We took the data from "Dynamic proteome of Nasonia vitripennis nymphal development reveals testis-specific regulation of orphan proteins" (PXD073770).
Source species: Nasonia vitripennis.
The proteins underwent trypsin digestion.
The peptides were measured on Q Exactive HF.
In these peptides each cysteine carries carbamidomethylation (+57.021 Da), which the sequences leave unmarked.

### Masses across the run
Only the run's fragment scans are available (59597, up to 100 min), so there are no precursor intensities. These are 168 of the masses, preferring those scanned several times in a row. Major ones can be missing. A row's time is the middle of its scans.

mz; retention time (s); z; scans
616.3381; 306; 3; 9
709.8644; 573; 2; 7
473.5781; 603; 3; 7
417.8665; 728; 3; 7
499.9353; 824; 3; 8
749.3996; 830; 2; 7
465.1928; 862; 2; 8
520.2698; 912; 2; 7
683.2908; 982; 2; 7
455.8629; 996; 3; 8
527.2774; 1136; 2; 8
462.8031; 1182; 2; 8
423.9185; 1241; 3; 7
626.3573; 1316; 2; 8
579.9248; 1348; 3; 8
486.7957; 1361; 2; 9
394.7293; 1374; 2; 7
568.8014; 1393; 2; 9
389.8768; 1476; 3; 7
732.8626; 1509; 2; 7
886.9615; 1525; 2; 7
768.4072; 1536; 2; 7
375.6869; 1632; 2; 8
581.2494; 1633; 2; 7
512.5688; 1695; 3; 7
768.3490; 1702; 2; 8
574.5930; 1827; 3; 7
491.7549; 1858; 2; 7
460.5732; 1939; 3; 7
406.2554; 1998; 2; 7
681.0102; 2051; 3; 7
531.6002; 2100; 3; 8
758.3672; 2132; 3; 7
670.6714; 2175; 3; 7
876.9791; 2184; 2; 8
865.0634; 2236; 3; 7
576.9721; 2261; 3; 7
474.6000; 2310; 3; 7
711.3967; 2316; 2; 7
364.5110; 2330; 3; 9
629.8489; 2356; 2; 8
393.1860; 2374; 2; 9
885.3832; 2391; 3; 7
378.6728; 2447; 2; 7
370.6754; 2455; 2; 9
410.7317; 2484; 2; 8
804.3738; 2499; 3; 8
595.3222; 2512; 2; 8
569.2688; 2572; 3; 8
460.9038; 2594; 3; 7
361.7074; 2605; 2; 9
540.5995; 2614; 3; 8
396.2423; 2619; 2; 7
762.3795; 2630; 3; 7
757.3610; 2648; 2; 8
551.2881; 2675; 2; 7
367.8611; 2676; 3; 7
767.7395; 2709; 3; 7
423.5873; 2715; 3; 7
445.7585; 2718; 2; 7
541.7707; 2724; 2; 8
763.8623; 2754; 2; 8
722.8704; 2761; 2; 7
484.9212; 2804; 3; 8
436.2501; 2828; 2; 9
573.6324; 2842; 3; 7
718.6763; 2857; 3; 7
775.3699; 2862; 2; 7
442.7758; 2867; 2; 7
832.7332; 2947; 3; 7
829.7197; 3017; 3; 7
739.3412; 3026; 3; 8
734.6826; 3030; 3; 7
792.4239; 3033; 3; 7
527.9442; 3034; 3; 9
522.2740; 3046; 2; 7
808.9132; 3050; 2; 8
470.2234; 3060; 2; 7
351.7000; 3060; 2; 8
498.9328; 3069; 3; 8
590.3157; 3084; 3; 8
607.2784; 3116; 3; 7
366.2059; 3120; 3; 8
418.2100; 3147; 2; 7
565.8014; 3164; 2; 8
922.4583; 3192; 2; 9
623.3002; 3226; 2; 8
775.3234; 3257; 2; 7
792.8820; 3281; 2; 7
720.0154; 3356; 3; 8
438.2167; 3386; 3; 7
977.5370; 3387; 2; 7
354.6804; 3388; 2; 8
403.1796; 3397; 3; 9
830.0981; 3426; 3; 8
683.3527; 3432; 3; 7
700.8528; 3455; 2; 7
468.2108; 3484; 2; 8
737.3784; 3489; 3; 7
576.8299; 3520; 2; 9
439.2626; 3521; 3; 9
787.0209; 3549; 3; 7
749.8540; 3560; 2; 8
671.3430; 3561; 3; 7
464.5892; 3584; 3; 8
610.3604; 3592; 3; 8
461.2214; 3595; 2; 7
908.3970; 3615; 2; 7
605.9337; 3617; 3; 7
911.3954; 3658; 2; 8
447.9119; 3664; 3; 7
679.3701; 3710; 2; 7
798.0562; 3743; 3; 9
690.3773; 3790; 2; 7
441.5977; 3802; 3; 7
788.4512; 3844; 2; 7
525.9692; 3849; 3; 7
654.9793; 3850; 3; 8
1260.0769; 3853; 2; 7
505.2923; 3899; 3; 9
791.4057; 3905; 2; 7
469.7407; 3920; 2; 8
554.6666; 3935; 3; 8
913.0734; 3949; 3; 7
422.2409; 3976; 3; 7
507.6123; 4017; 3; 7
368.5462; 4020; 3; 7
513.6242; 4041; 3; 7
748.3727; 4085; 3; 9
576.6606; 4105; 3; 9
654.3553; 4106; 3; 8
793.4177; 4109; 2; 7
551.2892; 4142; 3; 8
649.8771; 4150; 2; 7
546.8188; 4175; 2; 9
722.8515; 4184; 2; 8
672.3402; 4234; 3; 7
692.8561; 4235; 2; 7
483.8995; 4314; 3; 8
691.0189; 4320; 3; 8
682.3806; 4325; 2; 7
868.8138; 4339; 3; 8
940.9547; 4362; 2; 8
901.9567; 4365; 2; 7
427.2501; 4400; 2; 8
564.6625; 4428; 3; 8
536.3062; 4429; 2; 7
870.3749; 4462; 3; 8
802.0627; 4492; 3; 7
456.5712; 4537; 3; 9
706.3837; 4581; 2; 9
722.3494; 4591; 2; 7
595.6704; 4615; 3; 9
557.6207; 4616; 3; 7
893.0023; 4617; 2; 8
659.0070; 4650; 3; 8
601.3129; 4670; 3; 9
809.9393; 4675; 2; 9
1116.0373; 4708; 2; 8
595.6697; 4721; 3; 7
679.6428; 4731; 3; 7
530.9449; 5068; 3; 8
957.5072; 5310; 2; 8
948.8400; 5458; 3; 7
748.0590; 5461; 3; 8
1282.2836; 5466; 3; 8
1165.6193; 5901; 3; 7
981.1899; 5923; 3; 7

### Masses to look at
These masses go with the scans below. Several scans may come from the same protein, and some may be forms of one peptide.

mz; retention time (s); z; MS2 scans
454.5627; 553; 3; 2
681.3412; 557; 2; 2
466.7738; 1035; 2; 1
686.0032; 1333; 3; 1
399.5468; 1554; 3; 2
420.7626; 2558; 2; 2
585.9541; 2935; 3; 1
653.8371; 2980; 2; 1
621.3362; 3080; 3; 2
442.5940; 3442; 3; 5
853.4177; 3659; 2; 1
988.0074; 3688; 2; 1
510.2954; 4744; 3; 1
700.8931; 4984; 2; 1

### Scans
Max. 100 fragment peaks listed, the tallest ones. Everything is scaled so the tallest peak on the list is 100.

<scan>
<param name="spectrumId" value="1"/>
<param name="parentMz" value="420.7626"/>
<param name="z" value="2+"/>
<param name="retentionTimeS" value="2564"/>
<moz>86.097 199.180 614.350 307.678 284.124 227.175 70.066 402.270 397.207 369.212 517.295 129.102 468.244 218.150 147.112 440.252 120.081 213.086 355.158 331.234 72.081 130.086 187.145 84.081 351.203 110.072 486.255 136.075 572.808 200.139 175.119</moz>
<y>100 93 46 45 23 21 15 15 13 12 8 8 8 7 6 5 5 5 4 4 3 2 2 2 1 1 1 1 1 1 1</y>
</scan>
Candidate: LLPDAIAK (99%)
Protein: Small ribosomal subunit protein eS1 (100115751, A0A7M7LJ09)
Assignments: 86.097 = imm(L/I), 199.180 = a2, 614.350 = y6, 307.678 = y6++, 284.124 = internal PDA, 227.175 = b2, 70.066 = imm(P), 402.270 = y4, 397.207 = internal LPDA, 517.295 = y5, 129.102 = y1-H2O, 468.244 = internal PDAIA, 218.150 = y2, 147.112 = y1, 213.086 = internal PD, 331.234 = y3, 130.086 = y1-NH3, 84.081 = imm(K-NH3), 200.139 = y2-H2O

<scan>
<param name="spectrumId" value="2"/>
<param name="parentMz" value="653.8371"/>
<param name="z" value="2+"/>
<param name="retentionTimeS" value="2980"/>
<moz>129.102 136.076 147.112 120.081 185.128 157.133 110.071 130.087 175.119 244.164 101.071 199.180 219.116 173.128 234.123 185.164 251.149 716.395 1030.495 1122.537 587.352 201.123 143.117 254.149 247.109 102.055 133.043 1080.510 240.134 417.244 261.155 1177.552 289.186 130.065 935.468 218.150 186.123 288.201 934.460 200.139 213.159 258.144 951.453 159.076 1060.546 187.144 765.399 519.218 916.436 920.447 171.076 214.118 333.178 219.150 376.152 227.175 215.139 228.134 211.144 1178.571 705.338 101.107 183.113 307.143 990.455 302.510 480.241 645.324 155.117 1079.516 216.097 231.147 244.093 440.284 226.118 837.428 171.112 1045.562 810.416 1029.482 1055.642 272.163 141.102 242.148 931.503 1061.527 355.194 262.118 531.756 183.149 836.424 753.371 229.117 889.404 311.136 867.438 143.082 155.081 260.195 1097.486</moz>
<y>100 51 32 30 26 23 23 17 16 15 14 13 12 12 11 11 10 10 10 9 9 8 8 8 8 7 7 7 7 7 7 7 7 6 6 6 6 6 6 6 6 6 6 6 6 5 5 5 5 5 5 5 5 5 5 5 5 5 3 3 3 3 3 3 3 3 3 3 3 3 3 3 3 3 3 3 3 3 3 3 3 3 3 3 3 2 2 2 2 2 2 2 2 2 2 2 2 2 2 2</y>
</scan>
Candidate: M[+15.9949]VELITDEVNK (90%)
Protein: Small ribosomal subunit protein eS1 (100115751, A0A7M7LJ09)
Assignments: 129.102 = y1-H2O, 147.112 = y1, 130.087 = y1-NH3, 219.116 = a2, 247.109 = b2, 102.055 = imm(E), 261.155 = y2, 1060.546 = y9, 376.152 = b3, 705.338 = y6, 101.107 = imm(K), 183.113 = b2-CH4SO, 931.503 = y8

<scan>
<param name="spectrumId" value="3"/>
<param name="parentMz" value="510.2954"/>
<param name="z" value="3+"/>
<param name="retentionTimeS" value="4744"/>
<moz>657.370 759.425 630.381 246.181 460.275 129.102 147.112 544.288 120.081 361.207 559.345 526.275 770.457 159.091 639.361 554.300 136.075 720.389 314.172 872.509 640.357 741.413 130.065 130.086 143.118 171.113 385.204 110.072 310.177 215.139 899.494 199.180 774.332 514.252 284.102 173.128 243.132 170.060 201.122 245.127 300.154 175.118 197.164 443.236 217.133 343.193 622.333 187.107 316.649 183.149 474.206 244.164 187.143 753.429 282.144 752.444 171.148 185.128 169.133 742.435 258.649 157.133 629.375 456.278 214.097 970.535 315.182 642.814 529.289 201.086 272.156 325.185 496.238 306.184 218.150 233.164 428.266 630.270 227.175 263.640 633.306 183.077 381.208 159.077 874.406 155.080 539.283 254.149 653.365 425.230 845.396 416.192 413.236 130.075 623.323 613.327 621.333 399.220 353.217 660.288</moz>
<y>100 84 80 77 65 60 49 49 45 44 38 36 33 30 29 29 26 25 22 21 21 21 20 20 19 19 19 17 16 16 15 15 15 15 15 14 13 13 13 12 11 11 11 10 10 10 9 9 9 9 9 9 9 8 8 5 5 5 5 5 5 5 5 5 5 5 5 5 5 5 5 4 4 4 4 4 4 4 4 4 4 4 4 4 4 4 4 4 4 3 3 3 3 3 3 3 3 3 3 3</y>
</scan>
Candidate: KWQTLIEAVVDVK (99%)
Protein: Small ribosomal subunit protein eS1 (100115751, A0A7M7LJ09)
Assignments: 657.370 = b5, 759.425 = y7, 630.381 = y6, 246.181 = y2, 460.275 = y4, 129.102 = y1-H2O, 147.112 = y1, 544.288 = b4, 361.207 = y3, 559.345 = y5, 526.275 = b4-H2O, 770.457 = b6, 159.091 = imm(W), 639.361 = b5-H2O, 314.172 = internal IEA, 872.509 = y8, 741.413 = y7-H2O, 130.086 = y1-NH3, 143.118 = internal AV-CO, 171.113 = internal AV, 385.204 = internal AVVD, 215.139 = internal TL, 899.494 = b7, 199.180 = internal LI-CO, 243.132 = internal IE, 300.154 = internal EAV, 443.236 = b3, 343.193 = y3-H2O, 187.143 = internal TL-CO, 753.429 = b6-NH3, 282.144 = internal EAV-H2O, 752.444 = b6-H2O, 629.375 = a5, 456.278 = internal QTLI, 970.535 = b8, 315.182 = b2, 201.086 = internal EA, 227.175 = internal LI, 263.640 = b4-H2O++, 183.077 = internal EA-H2O, 425.230 = b3-H2O, 416.192 = internal WQT, 413.236 = internal IEAV, 399.220 = internal EAVV

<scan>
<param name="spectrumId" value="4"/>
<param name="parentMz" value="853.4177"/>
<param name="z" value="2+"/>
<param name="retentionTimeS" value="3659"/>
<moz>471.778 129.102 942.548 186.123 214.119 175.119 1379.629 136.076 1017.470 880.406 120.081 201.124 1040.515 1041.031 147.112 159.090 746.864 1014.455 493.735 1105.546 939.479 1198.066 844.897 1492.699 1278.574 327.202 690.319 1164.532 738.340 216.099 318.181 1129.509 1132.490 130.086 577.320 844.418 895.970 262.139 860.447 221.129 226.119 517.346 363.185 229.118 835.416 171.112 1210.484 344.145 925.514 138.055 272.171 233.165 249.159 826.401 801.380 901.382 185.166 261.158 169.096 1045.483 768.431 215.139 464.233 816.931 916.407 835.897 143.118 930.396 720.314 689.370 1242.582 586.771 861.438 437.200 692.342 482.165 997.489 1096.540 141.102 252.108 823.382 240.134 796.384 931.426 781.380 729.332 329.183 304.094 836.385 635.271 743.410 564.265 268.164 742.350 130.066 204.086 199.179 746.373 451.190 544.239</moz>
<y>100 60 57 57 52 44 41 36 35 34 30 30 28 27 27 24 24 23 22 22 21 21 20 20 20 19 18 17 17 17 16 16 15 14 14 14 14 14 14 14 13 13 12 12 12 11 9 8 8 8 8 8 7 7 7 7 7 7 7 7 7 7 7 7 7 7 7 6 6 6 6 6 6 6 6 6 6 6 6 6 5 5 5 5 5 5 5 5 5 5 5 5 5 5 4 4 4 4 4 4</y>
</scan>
Candidate: NVLTNFHGMDLTTDK (99%)
Protein: Small ribosomal subunit protein eS1 (100115751, A0A7M7LJ09)
Assignments: 129.102 = y1-H2O, 186.123 = a2, 214.119 = b2, 1379.629 = y12, 1017.470 = y9, 880.406 = y8, 120.081 = imm(F), 147.112 = y1, 746.864 = y13++, 844.897 = prec-NH3++, 1492.699 = y13, 1278.574 = y11, 327.202 = b3, 690.319 = y12++, 1164.532 = y10, 738.340 = y13-NH3++, 1129.509 = b10, 130.086 = y1-NH3, 577.320 = y5, 844.418 = prec-H2O++, 262.139 = y2, 363.185 = y3, 464.233 = y4, 689.370 = b6, 1242.582 = b11, 692.342 = y6, 823.382 = y7, 796.384 = y14++, 329.183 = internal LTN, 304.094 = internal GMD

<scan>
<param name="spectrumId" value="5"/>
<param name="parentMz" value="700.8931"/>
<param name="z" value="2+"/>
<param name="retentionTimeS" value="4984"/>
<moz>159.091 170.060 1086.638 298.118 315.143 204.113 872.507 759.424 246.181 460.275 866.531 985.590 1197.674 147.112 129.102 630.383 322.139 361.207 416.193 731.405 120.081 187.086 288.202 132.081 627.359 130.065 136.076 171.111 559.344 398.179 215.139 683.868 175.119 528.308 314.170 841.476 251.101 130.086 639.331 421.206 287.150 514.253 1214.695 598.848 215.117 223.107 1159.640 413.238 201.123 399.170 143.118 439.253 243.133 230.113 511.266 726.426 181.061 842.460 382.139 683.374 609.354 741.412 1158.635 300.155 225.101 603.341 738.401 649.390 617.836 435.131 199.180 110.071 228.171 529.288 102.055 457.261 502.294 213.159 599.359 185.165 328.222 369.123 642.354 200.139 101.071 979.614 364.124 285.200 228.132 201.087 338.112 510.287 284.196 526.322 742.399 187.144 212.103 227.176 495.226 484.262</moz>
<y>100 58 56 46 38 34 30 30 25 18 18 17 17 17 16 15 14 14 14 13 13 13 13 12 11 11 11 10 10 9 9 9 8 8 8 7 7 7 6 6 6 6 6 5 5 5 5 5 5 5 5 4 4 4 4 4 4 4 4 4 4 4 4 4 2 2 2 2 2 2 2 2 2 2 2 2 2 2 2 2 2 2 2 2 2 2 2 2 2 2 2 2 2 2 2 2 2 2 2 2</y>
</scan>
Compared with scan 3, the neutral mass is about 128.09 Da lighter. Recurring here: scan 3's y1, y2, y3, y4, y5, y6, y7 and y8. Shifted by that mass: scan 3's b3 to 315.143 (b2 here), b4 to 416.193 (b3 here), b6 to 642.354 (b5 here).
Candidate: WQTLIEAVVDVK (99%)
Protein: Small ribosomal subunit protein eS1 (100115751, A0A7M7LJ09)
Assignments: 159.091 = imm(W), 1086.638 = y10, 298.118 = b2-NH3, 315.143 = b2, 872.507 = y8, 759.424 = y7, 246.181 = y2, 460.275 = y4, 985.590 = y9, 1197.674 = y11-NH3, 147.112 = y1, 129.102 = y1-H2O, 630.383 = y6, 361.207 = y3, 416.193 = b3, 171.111 = internal AV, 559.344 = y5, 398.179 = b3-H2O, 215.139 = internal TL, 314.170 = internal IEA, 130.086 = y1-NH3, 287.150 = a2, 1214.695 = y11, 598.848 = y11-H2O++, 413.238 = internal IEAV, 143.118 = internal AV-CO, 243.133 = internal IE, 230.113 = internal QT, 511.266 = b4-H2O, 741.412 = y7-H2O, 300.155 = internal EAV, 199.180 = internal LI-CO, 228.171 = y2-H2O, 102.055 = imm(E), 457.261 = internal TLIE, 328.222 = internal TLI, 642.354 = b5, 101.071 = imm(Q), 201.087 = internal EA, 742.399 = y7-NH3, 187.144 = internal TL-CO, 212.103 = internal QT-H2O, 227.176 = internal LI

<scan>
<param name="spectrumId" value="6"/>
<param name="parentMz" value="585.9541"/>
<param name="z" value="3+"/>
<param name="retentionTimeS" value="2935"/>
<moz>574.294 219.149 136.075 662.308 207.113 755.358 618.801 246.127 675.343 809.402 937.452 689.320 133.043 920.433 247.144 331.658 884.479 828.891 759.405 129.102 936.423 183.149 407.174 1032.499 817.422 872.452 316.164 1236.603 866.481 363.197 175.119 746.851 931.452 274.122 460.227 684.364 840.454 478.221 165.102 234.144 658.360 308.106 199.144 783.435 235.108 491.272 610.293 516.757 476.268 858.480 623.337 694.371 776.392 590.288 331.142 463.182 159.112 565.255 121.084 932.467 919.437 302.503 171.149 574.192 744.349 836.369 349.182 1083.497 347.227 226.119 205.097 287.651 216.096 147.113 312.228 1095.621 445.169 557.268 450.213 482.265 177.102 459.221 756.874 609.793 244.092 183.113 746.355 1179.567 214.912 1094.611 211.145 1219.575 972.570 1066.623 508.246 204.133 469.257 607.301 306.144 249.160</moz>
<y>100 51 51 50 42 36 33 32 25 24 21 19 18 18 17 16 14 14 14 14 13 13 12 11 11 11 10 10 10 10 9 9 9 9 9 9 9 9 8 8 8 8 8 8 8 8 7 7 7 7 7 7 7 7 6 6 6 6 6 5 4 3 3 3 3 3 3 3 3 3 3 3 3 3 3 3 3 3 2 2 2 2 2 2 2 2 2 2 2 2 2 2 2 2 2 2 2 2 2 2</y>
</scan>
Candidate: VFCIGFTNKDPQSSR (99%)
Protein: Small ribosomal subunit protein eS1 (100115751, A0A7M7LJ09)
Assignments: 574.294 = y5, 219.149 = a2, 755.358 = y13++, 618.801 = y11++, 675.343 = y12++, 689.320 = y6, 133.043 = imm(C(cam)), 247.144 = b2, 828.891 = y14++, 407.174 = b3, 1032.499 = y9, 817.422 = y7, 1236.603 = y11, 175.119 = y1, 746.851 = y13-NH3++, 931.452 = y8, 610.293 = y11-NH3++, 516.757 = y9++, 590.288 = y10++, 331.142 = internal CIG, 349.182 = y3, 287.651 = y5++, 557.268 = y5-NH3, 459.221 = internal TNKD, 609.793 = y11-H2O++, 746.355 = y13-H2O++, 1179.567 = y10, 1219.575 = y11-NH3, 508.246 = y9-NH3++, 306.144 = internal GFT
Likely co-fragmented peptide: AYQDAFEISK (2+), giving 147.113 = y1, 234.144 = y2, 235.108 = b2, 347.227 = y3, 476.268 = y4, 623.337 = y5, 809.402 = y7

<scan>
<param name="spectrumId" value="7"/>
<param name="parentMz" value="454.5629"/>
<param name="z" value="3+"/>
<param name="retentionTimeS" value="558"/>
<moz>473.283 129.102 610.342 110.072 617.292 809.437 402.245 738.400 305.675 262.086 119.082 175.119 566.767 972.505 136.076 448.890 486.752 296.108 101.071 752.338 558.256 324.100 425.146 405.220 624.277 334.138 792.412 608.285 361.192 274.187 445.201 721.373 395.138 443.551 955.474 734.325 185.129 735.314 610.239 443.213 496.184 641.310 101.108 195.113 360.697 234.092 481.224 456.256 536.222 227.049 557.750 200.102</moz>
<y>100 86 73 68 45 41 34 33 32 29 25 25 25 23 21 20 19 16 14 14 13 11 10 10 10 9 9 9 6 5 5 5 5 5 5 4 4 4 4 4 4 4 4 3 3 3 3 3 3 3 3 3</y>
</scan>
Candidate: KTCYAQHAQVR (99%)
Protein: Small ribosomal subunit protein eS1 (100115751, A0A7M7LJ09)
Assignments: 473.283 = y4, 610.342 = y5, 110.072 = imm(H), 617.292 = y10++, 809.437 = y7, 402.245 = y3, 738.400 = y6, 305.675 = y5++, 262.086 = internal TC, 175.119 = y1, 566.767 = y9++, 972.505 = y8, 136.076 = imm(Y), 448.890 = prec-NH3+++, 486.752 = y8++, 296.108 = internal CY-CO, 101.071 = imm(Q), 752.338 = b6, 558.256 = y9-NH3++, 324.100 = internal CY, 425.146 = internal TCY, 405.220 = y7++, 624.277 = b5, 792.412 = y7-NH3, 608.285 = y10-H2O++, 361.192 = y6-NH3++, 274.187 = y2, 445.201 = b7++, 721.373 = y6-NH3, 395.138 = internal CYA, 955.474 = y8-NH3, 734.325 = b6-H2O, 735.314 = b6-NH3, 496.184 = internal TCYA, 101.108 = a1, 234.092 = internal TC-CO, 456.256 = y4-NH3, 536.222 = b4-NH3, 200.102 = internal AQ

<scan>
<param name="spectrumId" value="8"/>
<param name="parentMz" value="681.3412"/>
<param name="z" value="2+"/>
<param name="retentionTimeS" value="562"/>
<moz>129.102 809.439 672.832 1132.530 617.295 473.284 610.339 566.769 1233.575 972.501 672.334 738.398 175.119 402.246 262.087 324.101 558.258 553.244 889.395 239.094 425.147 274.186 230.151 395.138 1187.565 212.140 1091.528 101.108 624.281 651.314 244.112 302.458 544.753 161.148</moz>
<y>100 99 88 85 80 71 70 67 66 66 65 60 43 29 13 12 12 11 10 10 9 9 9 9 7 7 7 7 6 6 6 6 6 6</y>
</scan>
Same neutral mass as scan 7, in a different charge state and at about the same time. The peaks in common include scan 7's y3, y4, y5, y6, y7, y8, y9++ and y10++.
Candidate: KTCYAQHAQVR (99%)
Protein: Small ribosomal subunit protein eS1 (100115751, A0A7M7LJ09)
Assignments: 809.439 = y7, 672.832 = prec-NH3++, 1132.530 = y9, 617.295 = y10++, 473.284 = y4, 610.339 = y5, 566.769 = y9++, 1233.575 = y10, 972.501 = y8, 672.334 = prec-H2O++, 738.398 = y6, 175.119 = y1, 402.246 = y3, 262.087 = internal TC, 324.101 = internal CY, 558.258 = y9-NH3++, 553.244 = b4, 889.395 = b7, 425.147 = internal TCY, 274.186 = y2, 230.151 = b2, 395.138 = internal CYA, 1187.565 = b10, 212.140 = b2-H2O, 101.108 = a1, 624.281 = b5, 544.753 = b9++

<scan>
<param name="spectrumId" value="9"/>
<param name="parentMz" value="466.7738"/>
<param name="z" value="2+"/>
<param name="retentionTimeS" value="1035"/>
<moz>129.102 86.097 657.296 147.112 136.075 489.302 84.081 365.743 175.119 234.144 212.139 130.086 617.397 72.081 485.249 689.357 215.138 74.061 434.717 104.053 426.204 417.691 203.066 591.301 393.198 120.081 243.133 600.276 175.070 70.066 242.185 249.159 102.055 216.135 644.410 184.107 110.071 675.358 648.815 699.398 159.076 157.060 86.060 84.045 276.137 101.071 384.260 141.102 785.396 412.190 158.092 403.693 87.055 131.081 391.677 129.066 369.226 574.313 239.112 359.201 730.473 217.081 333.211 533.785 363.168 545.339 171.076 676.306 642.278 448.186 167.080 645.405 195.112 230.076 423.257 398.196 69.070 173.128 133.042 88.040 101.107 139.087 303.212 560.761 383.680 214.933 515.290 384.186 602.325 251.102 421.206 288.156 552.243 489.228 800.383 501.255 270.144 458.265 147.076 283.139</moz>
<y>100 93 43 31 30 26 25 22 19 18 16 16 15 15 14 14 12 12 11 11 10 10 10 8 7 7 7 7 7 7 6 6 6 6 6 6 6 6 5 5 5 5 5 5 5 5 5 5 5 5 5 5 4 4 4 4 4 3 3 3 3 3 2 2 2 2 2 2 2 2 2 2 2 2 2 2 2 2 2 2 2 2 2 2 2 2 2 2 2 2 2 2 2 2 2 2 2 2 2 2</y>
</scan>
Candidate: SDLKGVVSK (99%)
Protein: Small ribosomal subunit protein eS1 (100115751, A0A7M7LJ09)
Assignments: 129.102 = y1-H2O, 86.097 = imm(L/I), 147.112 = y1, 489.302 = y5, 84.081 = imm(K-NH3), 365.743 = y7++, 234.144 = y2, 130.086 = y1-NH3, 617.397 = y6, 72.081 = imm(V), 203.066 = b2, 175.070 = a2, 216.135 = y2-H2O, 699.398 = b7, 384.260 = internal KGVV, 730.473 = y7, 333.211 = y3, 423.257 = y8++, 88.040 = imm(D), 101.107 = imm(K), 288.156 = a3
Likely co-fragmented peptide: M[+15.9949]KGDYFR (2+), giving 175.119 = y1, 276.137 = b2, 448.186 = b4, 485.249 = y3, 600.276 = y4, 657.296 = y5, 785.396 = y6

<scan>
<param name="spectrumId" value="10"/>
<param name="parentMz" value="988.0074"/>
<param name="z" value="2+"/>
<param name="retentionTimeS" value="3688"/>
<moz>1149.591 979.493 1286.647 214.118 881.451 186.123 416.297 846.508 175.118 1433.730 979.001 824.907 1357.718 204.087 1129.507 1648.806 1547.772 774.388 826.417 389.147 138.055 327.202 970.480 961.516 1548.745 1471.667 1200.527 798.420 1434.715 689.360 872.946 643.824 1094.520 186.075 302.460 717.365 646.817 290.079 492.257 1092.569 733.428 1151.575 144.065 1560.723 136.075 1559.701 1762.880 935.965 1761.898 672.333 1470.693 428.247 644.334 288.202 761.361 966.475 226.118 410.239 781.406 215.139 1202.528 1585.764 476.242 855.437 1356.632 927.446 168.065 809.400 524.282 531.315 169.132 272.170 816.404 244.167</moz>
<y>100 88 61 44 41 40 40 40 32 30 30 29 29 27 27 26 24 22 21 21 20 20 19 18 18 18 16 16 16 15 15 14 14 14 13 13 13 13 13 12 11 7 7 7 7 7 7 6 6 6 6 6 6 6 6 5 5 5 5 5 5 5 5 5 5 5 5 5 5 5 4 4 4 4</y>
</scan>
Compared with scan 4, the neutral mass is about 269.18 Da heavier. Recurring here: scan 4's b2, b3, b6 and b10. Shifted by that mass: that scan's y1 to 416.297 (y3 here), y2 to 531.315 (y4 here), y4 to 733.428 (y6 here), y5 to 846.508 (y7 here), y6 to 961.516 (y8 here).
Candidate: NVLTNFHGMDLTTDKLR (99%)
Protein: Small ribosomal subunit protein eS1 (100115751, A0A7M7LJ09)
Assignments: 1149.591 = y10, 979.493 = prec-NH3++, 1286.647 = y11, 214.118 = b2, 881.451 = y15++, 186.123 = a2, 416.297 = y3, 846.508 = y7, 175.118 = y1, 1433.730 = y12, 979.001 = prec-H2O++, 824.907 = y14++, 1129.507 = b10, 1648.806 = y14, 1547.772 = y13, 774.388 = y13++, 826.417 = b7, 327.202 = b3, 961.516 = y8, 798.420 = a7, 689.360 = b6, 872.946 = y15-NH3++, 643.824 = y11++, 717.365 = y12++, 1092.569 = y9, 733.428 = y6, 1559.701 = b14, 1761.898 = y15, 672.333 = b12++, 428.247 = b4, 288.202 = y2, 410.239 = b4-H2O, 215.139 = internal LT, 809.400 = b7-NH3, 524.282 = b5-H2O, 531.315 = y4, 816.404 = y14-NH3++

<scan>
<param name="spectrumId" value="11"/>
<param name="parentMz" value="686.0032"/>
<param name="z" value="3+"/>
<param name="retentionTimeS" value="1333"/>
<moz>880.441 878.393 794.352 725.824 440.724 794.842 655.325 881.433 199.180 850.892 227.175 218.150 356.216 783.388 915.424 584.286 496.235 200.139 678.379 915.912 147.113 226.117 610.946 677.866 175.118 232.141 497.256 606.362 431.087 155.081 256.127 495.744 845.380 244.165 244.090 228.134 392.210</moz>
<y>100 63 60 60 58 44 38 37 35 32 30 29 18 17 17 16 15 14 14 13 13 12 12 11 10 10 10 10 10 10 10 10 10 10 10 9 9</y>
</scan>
Candidate: LLELHGDGGSAKGGEGGETGSK (90%)
Protein: Small ribosomal subunit protein eS1 (100115751, A0A7M7LJ09)
Assignments: 878.393 = y10, 794.352 = y18++, 725.824 = y17++, 199.180 = a2, 850.892 = y19++, 227.175 = b2, 356.216 = b3, 915.424 = y20++, 147.113 = y1, 606.362 = b5, 392.210 = y4

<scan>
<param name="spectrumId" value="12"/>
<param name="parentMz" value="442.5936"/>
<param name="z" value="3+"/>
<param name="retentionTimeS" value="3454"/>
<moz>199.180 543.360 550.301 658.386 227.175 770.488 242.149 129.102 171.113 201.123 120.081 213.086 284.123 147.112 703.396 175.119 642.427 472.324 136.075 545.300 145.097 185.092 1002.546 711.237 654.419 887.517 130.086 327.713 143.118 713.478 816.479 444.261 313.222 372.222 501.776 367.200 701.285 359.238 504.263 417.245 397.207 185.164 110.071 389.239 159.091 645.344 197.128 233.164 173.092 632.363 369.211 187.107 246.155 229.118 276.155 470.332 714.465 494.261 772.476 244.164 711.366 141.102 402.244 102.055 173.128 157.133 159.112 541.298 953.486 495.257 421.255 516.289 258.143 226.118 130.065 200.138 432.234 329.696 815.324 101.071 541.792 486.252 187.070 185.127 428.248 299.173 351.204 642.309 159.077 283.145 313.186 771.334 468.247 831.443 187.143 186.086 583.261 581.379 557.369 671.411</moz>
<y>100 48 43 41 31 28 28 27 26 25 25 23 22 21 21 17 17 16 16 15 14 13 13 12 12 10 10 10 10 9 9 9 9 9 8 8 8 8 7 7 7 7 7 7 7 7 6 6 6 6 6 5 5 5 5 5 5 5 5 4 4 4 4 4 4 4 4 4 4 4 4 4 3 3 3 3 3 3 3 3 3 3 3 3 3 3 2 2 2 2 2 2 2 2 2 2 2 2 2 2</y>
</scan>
Relative to scan 1, this peptide measures about 485.25 Da heavier. Recurring here: scan 1's b2 and y1. Shifted by that mass, divided by the ion's charge: scan 1's y2 to 703.396 (y6 here), y3 to 816.479 (y7 here), y4 to 887.517 (y8 here), y5 to 1002.546 (y9 here), y6++ to 550.301 (y10++ here).
Candidate: LLPDAIAKDIEK (99%)
Protein: Small ribosomal subunit protein eS1 (100115751, A0A7M7LJ09)
Assignments: 199.180 = a2, 550.301 = y10++, 227.175 = b2, 129.102 = y1-H2O, 284.123 = internal PDA, 147.112 = y1, 703.396 = y6, 1002.546 = y9, 887.517 = y8, 130.086 = y1-NH3, 816.479 = y7, 444.261 = y8++, 313.222 = internal IAK, 501.776 = y9++, 504.263 = y4, 397.207 = internal LPDA, 389.239 = y3, 632.363 = y5, 276.155 = y2, 102.055 = imm(E), 541.298 = y10-H2O++, 258.143 = y2-H2O, 541.792 = y10-NH3++, 486.252 = y4-H2O, 428.248 = internal IAKD, 468.247 = internal PDAIA

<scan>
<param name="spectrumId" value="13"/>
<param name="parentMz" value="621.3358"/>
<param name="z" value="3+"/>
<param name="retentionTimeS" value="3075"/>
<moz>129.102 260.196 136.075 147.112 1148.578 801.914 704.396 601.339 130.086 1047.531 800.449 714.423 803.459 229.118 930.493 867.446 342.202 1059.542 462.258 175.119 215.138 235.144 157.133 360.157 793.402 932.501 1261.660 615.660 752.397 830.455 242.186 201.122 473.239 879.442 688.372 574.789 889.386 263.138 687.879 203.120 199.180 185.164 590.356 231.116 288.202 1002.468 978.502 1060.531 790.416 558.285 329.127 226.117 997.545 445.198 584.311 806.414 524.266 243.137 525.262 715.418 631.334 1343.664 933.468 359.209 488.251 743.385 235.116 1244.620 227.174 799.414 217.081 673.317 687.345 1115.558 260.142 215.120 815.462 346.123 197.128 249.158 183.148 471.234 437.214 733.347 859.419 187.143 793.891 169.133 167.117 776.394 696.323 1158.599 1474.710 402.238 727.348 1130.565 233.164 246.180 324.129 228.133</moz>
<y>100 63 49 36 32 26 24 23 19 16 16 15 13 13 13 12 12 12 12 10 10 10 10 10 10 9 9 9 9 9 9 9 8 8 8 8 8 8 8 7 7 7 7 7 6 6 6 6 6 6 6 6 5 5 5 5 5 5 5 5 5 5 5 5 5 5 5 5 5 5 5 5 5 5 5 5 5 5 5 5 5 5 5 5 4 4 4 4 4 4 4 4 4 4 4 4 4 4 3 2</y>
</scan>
Candidate: KMVELITDEVNKSDLK (99%)
Protein: Small ribosomal subunit protein eS1 (100115751, A0A7M7LJ09)
Assignments: 129.102 = y1-H2O, 260.196 = y2, 147.112 = y1, 1148.578 = y10, 801.914 = b14++, 704.396 = y6, 601.339 = b5, 130.086 = y1-NH3, 1047.531 = y9, 714.423 = b6, 803.459 = y7, 229.118 = internal VE, 930.493 = b8, 867.446 = y15++, 342.202 = internal VEL, 1059.542 = b9, 462.258 = y4, 215.138 = internal IT, 360.157 = internal MVE, 793.402 = b14-NH3++, 932.501 = y8, 1261.660 = y11, 615.660 = prec-NH3+++, 752.397 = y13++, 242.186 = y2-H2O, 201.122 = internal VE-CO, 473.239 = internal MVEL, 574.789 = y10++, 687.879 = y12++, 203.120 = internal MV-CO, 199.180 = internal LI-CO, 590.356 = y5, 231.116 = internal MV, 584.311 = b5-NH3, 524.266 = y9++, 631.334 = y11++, 359.209 = b3, 488.251 = b4, 743.385 = y13-H2O++, 1244.620 = y11-NH3, 227.174 = internal LI, 217.081 = internal TD, 260.142 = b2, 815.462 = b7, 346.123 = internal TDE, 197.128 = internal IT-H2O, 471.234 = b4-NH3, 187.143 = internal IT-CO, 1158.599 = b10, 402.238 = y7++, 1130.565 = y10-H2O

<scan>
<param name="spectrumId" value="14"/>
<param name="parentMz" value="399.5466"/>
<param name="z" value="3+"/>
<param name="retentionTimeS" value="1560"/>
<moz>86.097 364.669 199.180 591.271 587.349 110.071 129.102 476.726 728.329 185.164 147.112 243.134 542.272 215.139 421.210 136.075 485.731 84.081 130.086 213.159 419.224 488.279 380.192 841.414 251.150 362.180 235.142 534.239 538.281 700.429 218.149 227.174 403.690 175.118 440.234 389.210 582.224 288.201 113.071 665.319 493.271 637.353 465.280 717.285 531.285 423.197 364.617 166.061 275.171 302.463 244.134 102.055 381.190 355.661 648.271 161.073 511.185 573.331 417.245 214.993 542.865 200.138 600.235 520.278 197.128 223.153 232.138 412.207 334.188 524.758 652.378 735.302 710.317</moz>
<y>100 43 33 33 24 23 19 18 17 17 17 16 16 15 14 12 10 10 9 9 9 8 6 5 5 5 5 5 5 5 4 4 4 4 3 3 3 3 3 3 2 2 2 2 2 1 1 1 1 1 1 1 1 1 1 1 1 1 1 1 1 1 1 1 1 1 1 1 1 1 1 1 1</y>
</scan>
Against scan 11, this peptide measures about 859.37 Da lighter. Shared peaks include scan 11's b2 and y1. Moved by the same mass, divided by the ion's charge: scan 11's y18++ to 364.669 (y8++ here), y19++ to 421.210 (y9++ here), y20++ to 485.731 (y10++ here).
Candidate: LLELHGDGGSAK (99%)
Protein: Small ribosomal subunit protein eS1 (100115751, A0A7M7LJ09)
Assignments: 86.097 = imm(L/I), 364.669 = y8++, 199.180 = a2, 591.271 = y7, 110.071 = imm(H), 129.102 = y1-H2O, 476.726 = y10-H2O++, 728.329 = y8, 147.112 = y1, 243.134 = internal LE, 542.272 = y11++, 215.139 = internal LE-CO, 421.210 = y9++, 485.731 = y10++, 84.081 = imm(K-NH3), 130.086 = y1-NH3, 419.224 = y5, 380.192 = internal ELH, 841.414 = y9, 251.150 = internal LH, 362.180 = internal ELH-H2O, 218.149 = y2, 227.174 = b2, 493.271 = internal LELH, 423.197 = internal LHGD, 102.055 = imm(E), 355.661 = y8-H2O++, 200.138 = y2-H2O, 223.153 = internal LH-CO, 412.207 = y9-H2O++, 710.317 = y8-H2O
Likely co-fragmented peptide: VLVVNAGK (2+), giving 213.159 = b2, 275.171 = y3, 389.210 = y4, 488.279 = y5, 587.349 = y6, 700.429 = y7

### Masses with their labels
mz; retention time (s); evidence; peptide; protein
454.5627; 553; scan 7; KTCYAQHAQVR; Small ribosomal subunit protein eS1 (A0A7M7LJ09)
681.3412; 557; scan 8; KTCYAQHAQVR; Small ribosomal subunit protein eS1 (A0A7M7LJ09)
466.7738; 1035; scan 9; SDLKGVVSK; Small ribosomal subunit protein eS1 (A0A7M7LJ09)
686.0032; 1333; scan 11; LLELHGDGGSAKGGEGGETGSK; Small ribosomal subunit protein eS1 (A0A7M7LJ09)
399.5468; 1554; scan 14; LLELHGDGGSAK; Small ribosomal subunit protein eS1 (A0A7M7LJ09)
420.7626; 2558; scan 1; LLPDAIAK; Small ribosomal subunit protein eS1 (A0A7M7LJ09)
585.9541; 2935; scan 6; VFCIGFTNKDPQSSR; Small ribosomal subunit protein eS1 (A0A7M7LJ09)
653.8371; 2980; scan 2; M[+15.9949]VELITDEVNK; Small ribosomal subunit protein eS1 (A0A7M7LJ09)
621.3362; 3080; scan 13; KMVELITDEVNKSDLK; Small ribosomal subunit protein eS1 (A0A7M7LJ09)
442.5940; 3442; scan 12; LLPDAIAKDIEK; Small ribosomal subunit protein eS1 (A0A7M7LJ09)
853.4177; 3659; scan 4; NVLTNFHGMDLTTDK; Small ribosomal subunit protein eS1 (A0A7M7LJ09)
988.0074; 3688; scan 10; NVLTNFHGMDLTTDKLR; Small ribosomal subunit protein eS1 (A0A7M7LJ09)
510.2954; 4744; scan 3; KWQTLIEAVVDVK; Small ribosomal subunit protein eS1 (A0A7M7LJ09)
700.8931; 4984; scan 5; WQTLIEAVVDVK; Small ribosomal subunit protein eS1 (A0A7M7LJ09)

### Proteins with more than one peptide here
- Scans 1, 2, 3, 4, 5, 6, 7, 8, 9, 10, 11, 12, 13 and 14: 13 peptides of Small ribosomal subunit protein eS1 (100115751, A0A7M7LJ09). These scans cover residues 98-114, 119-131, 140-165, 170-202 and 231-252 of its 267 residues.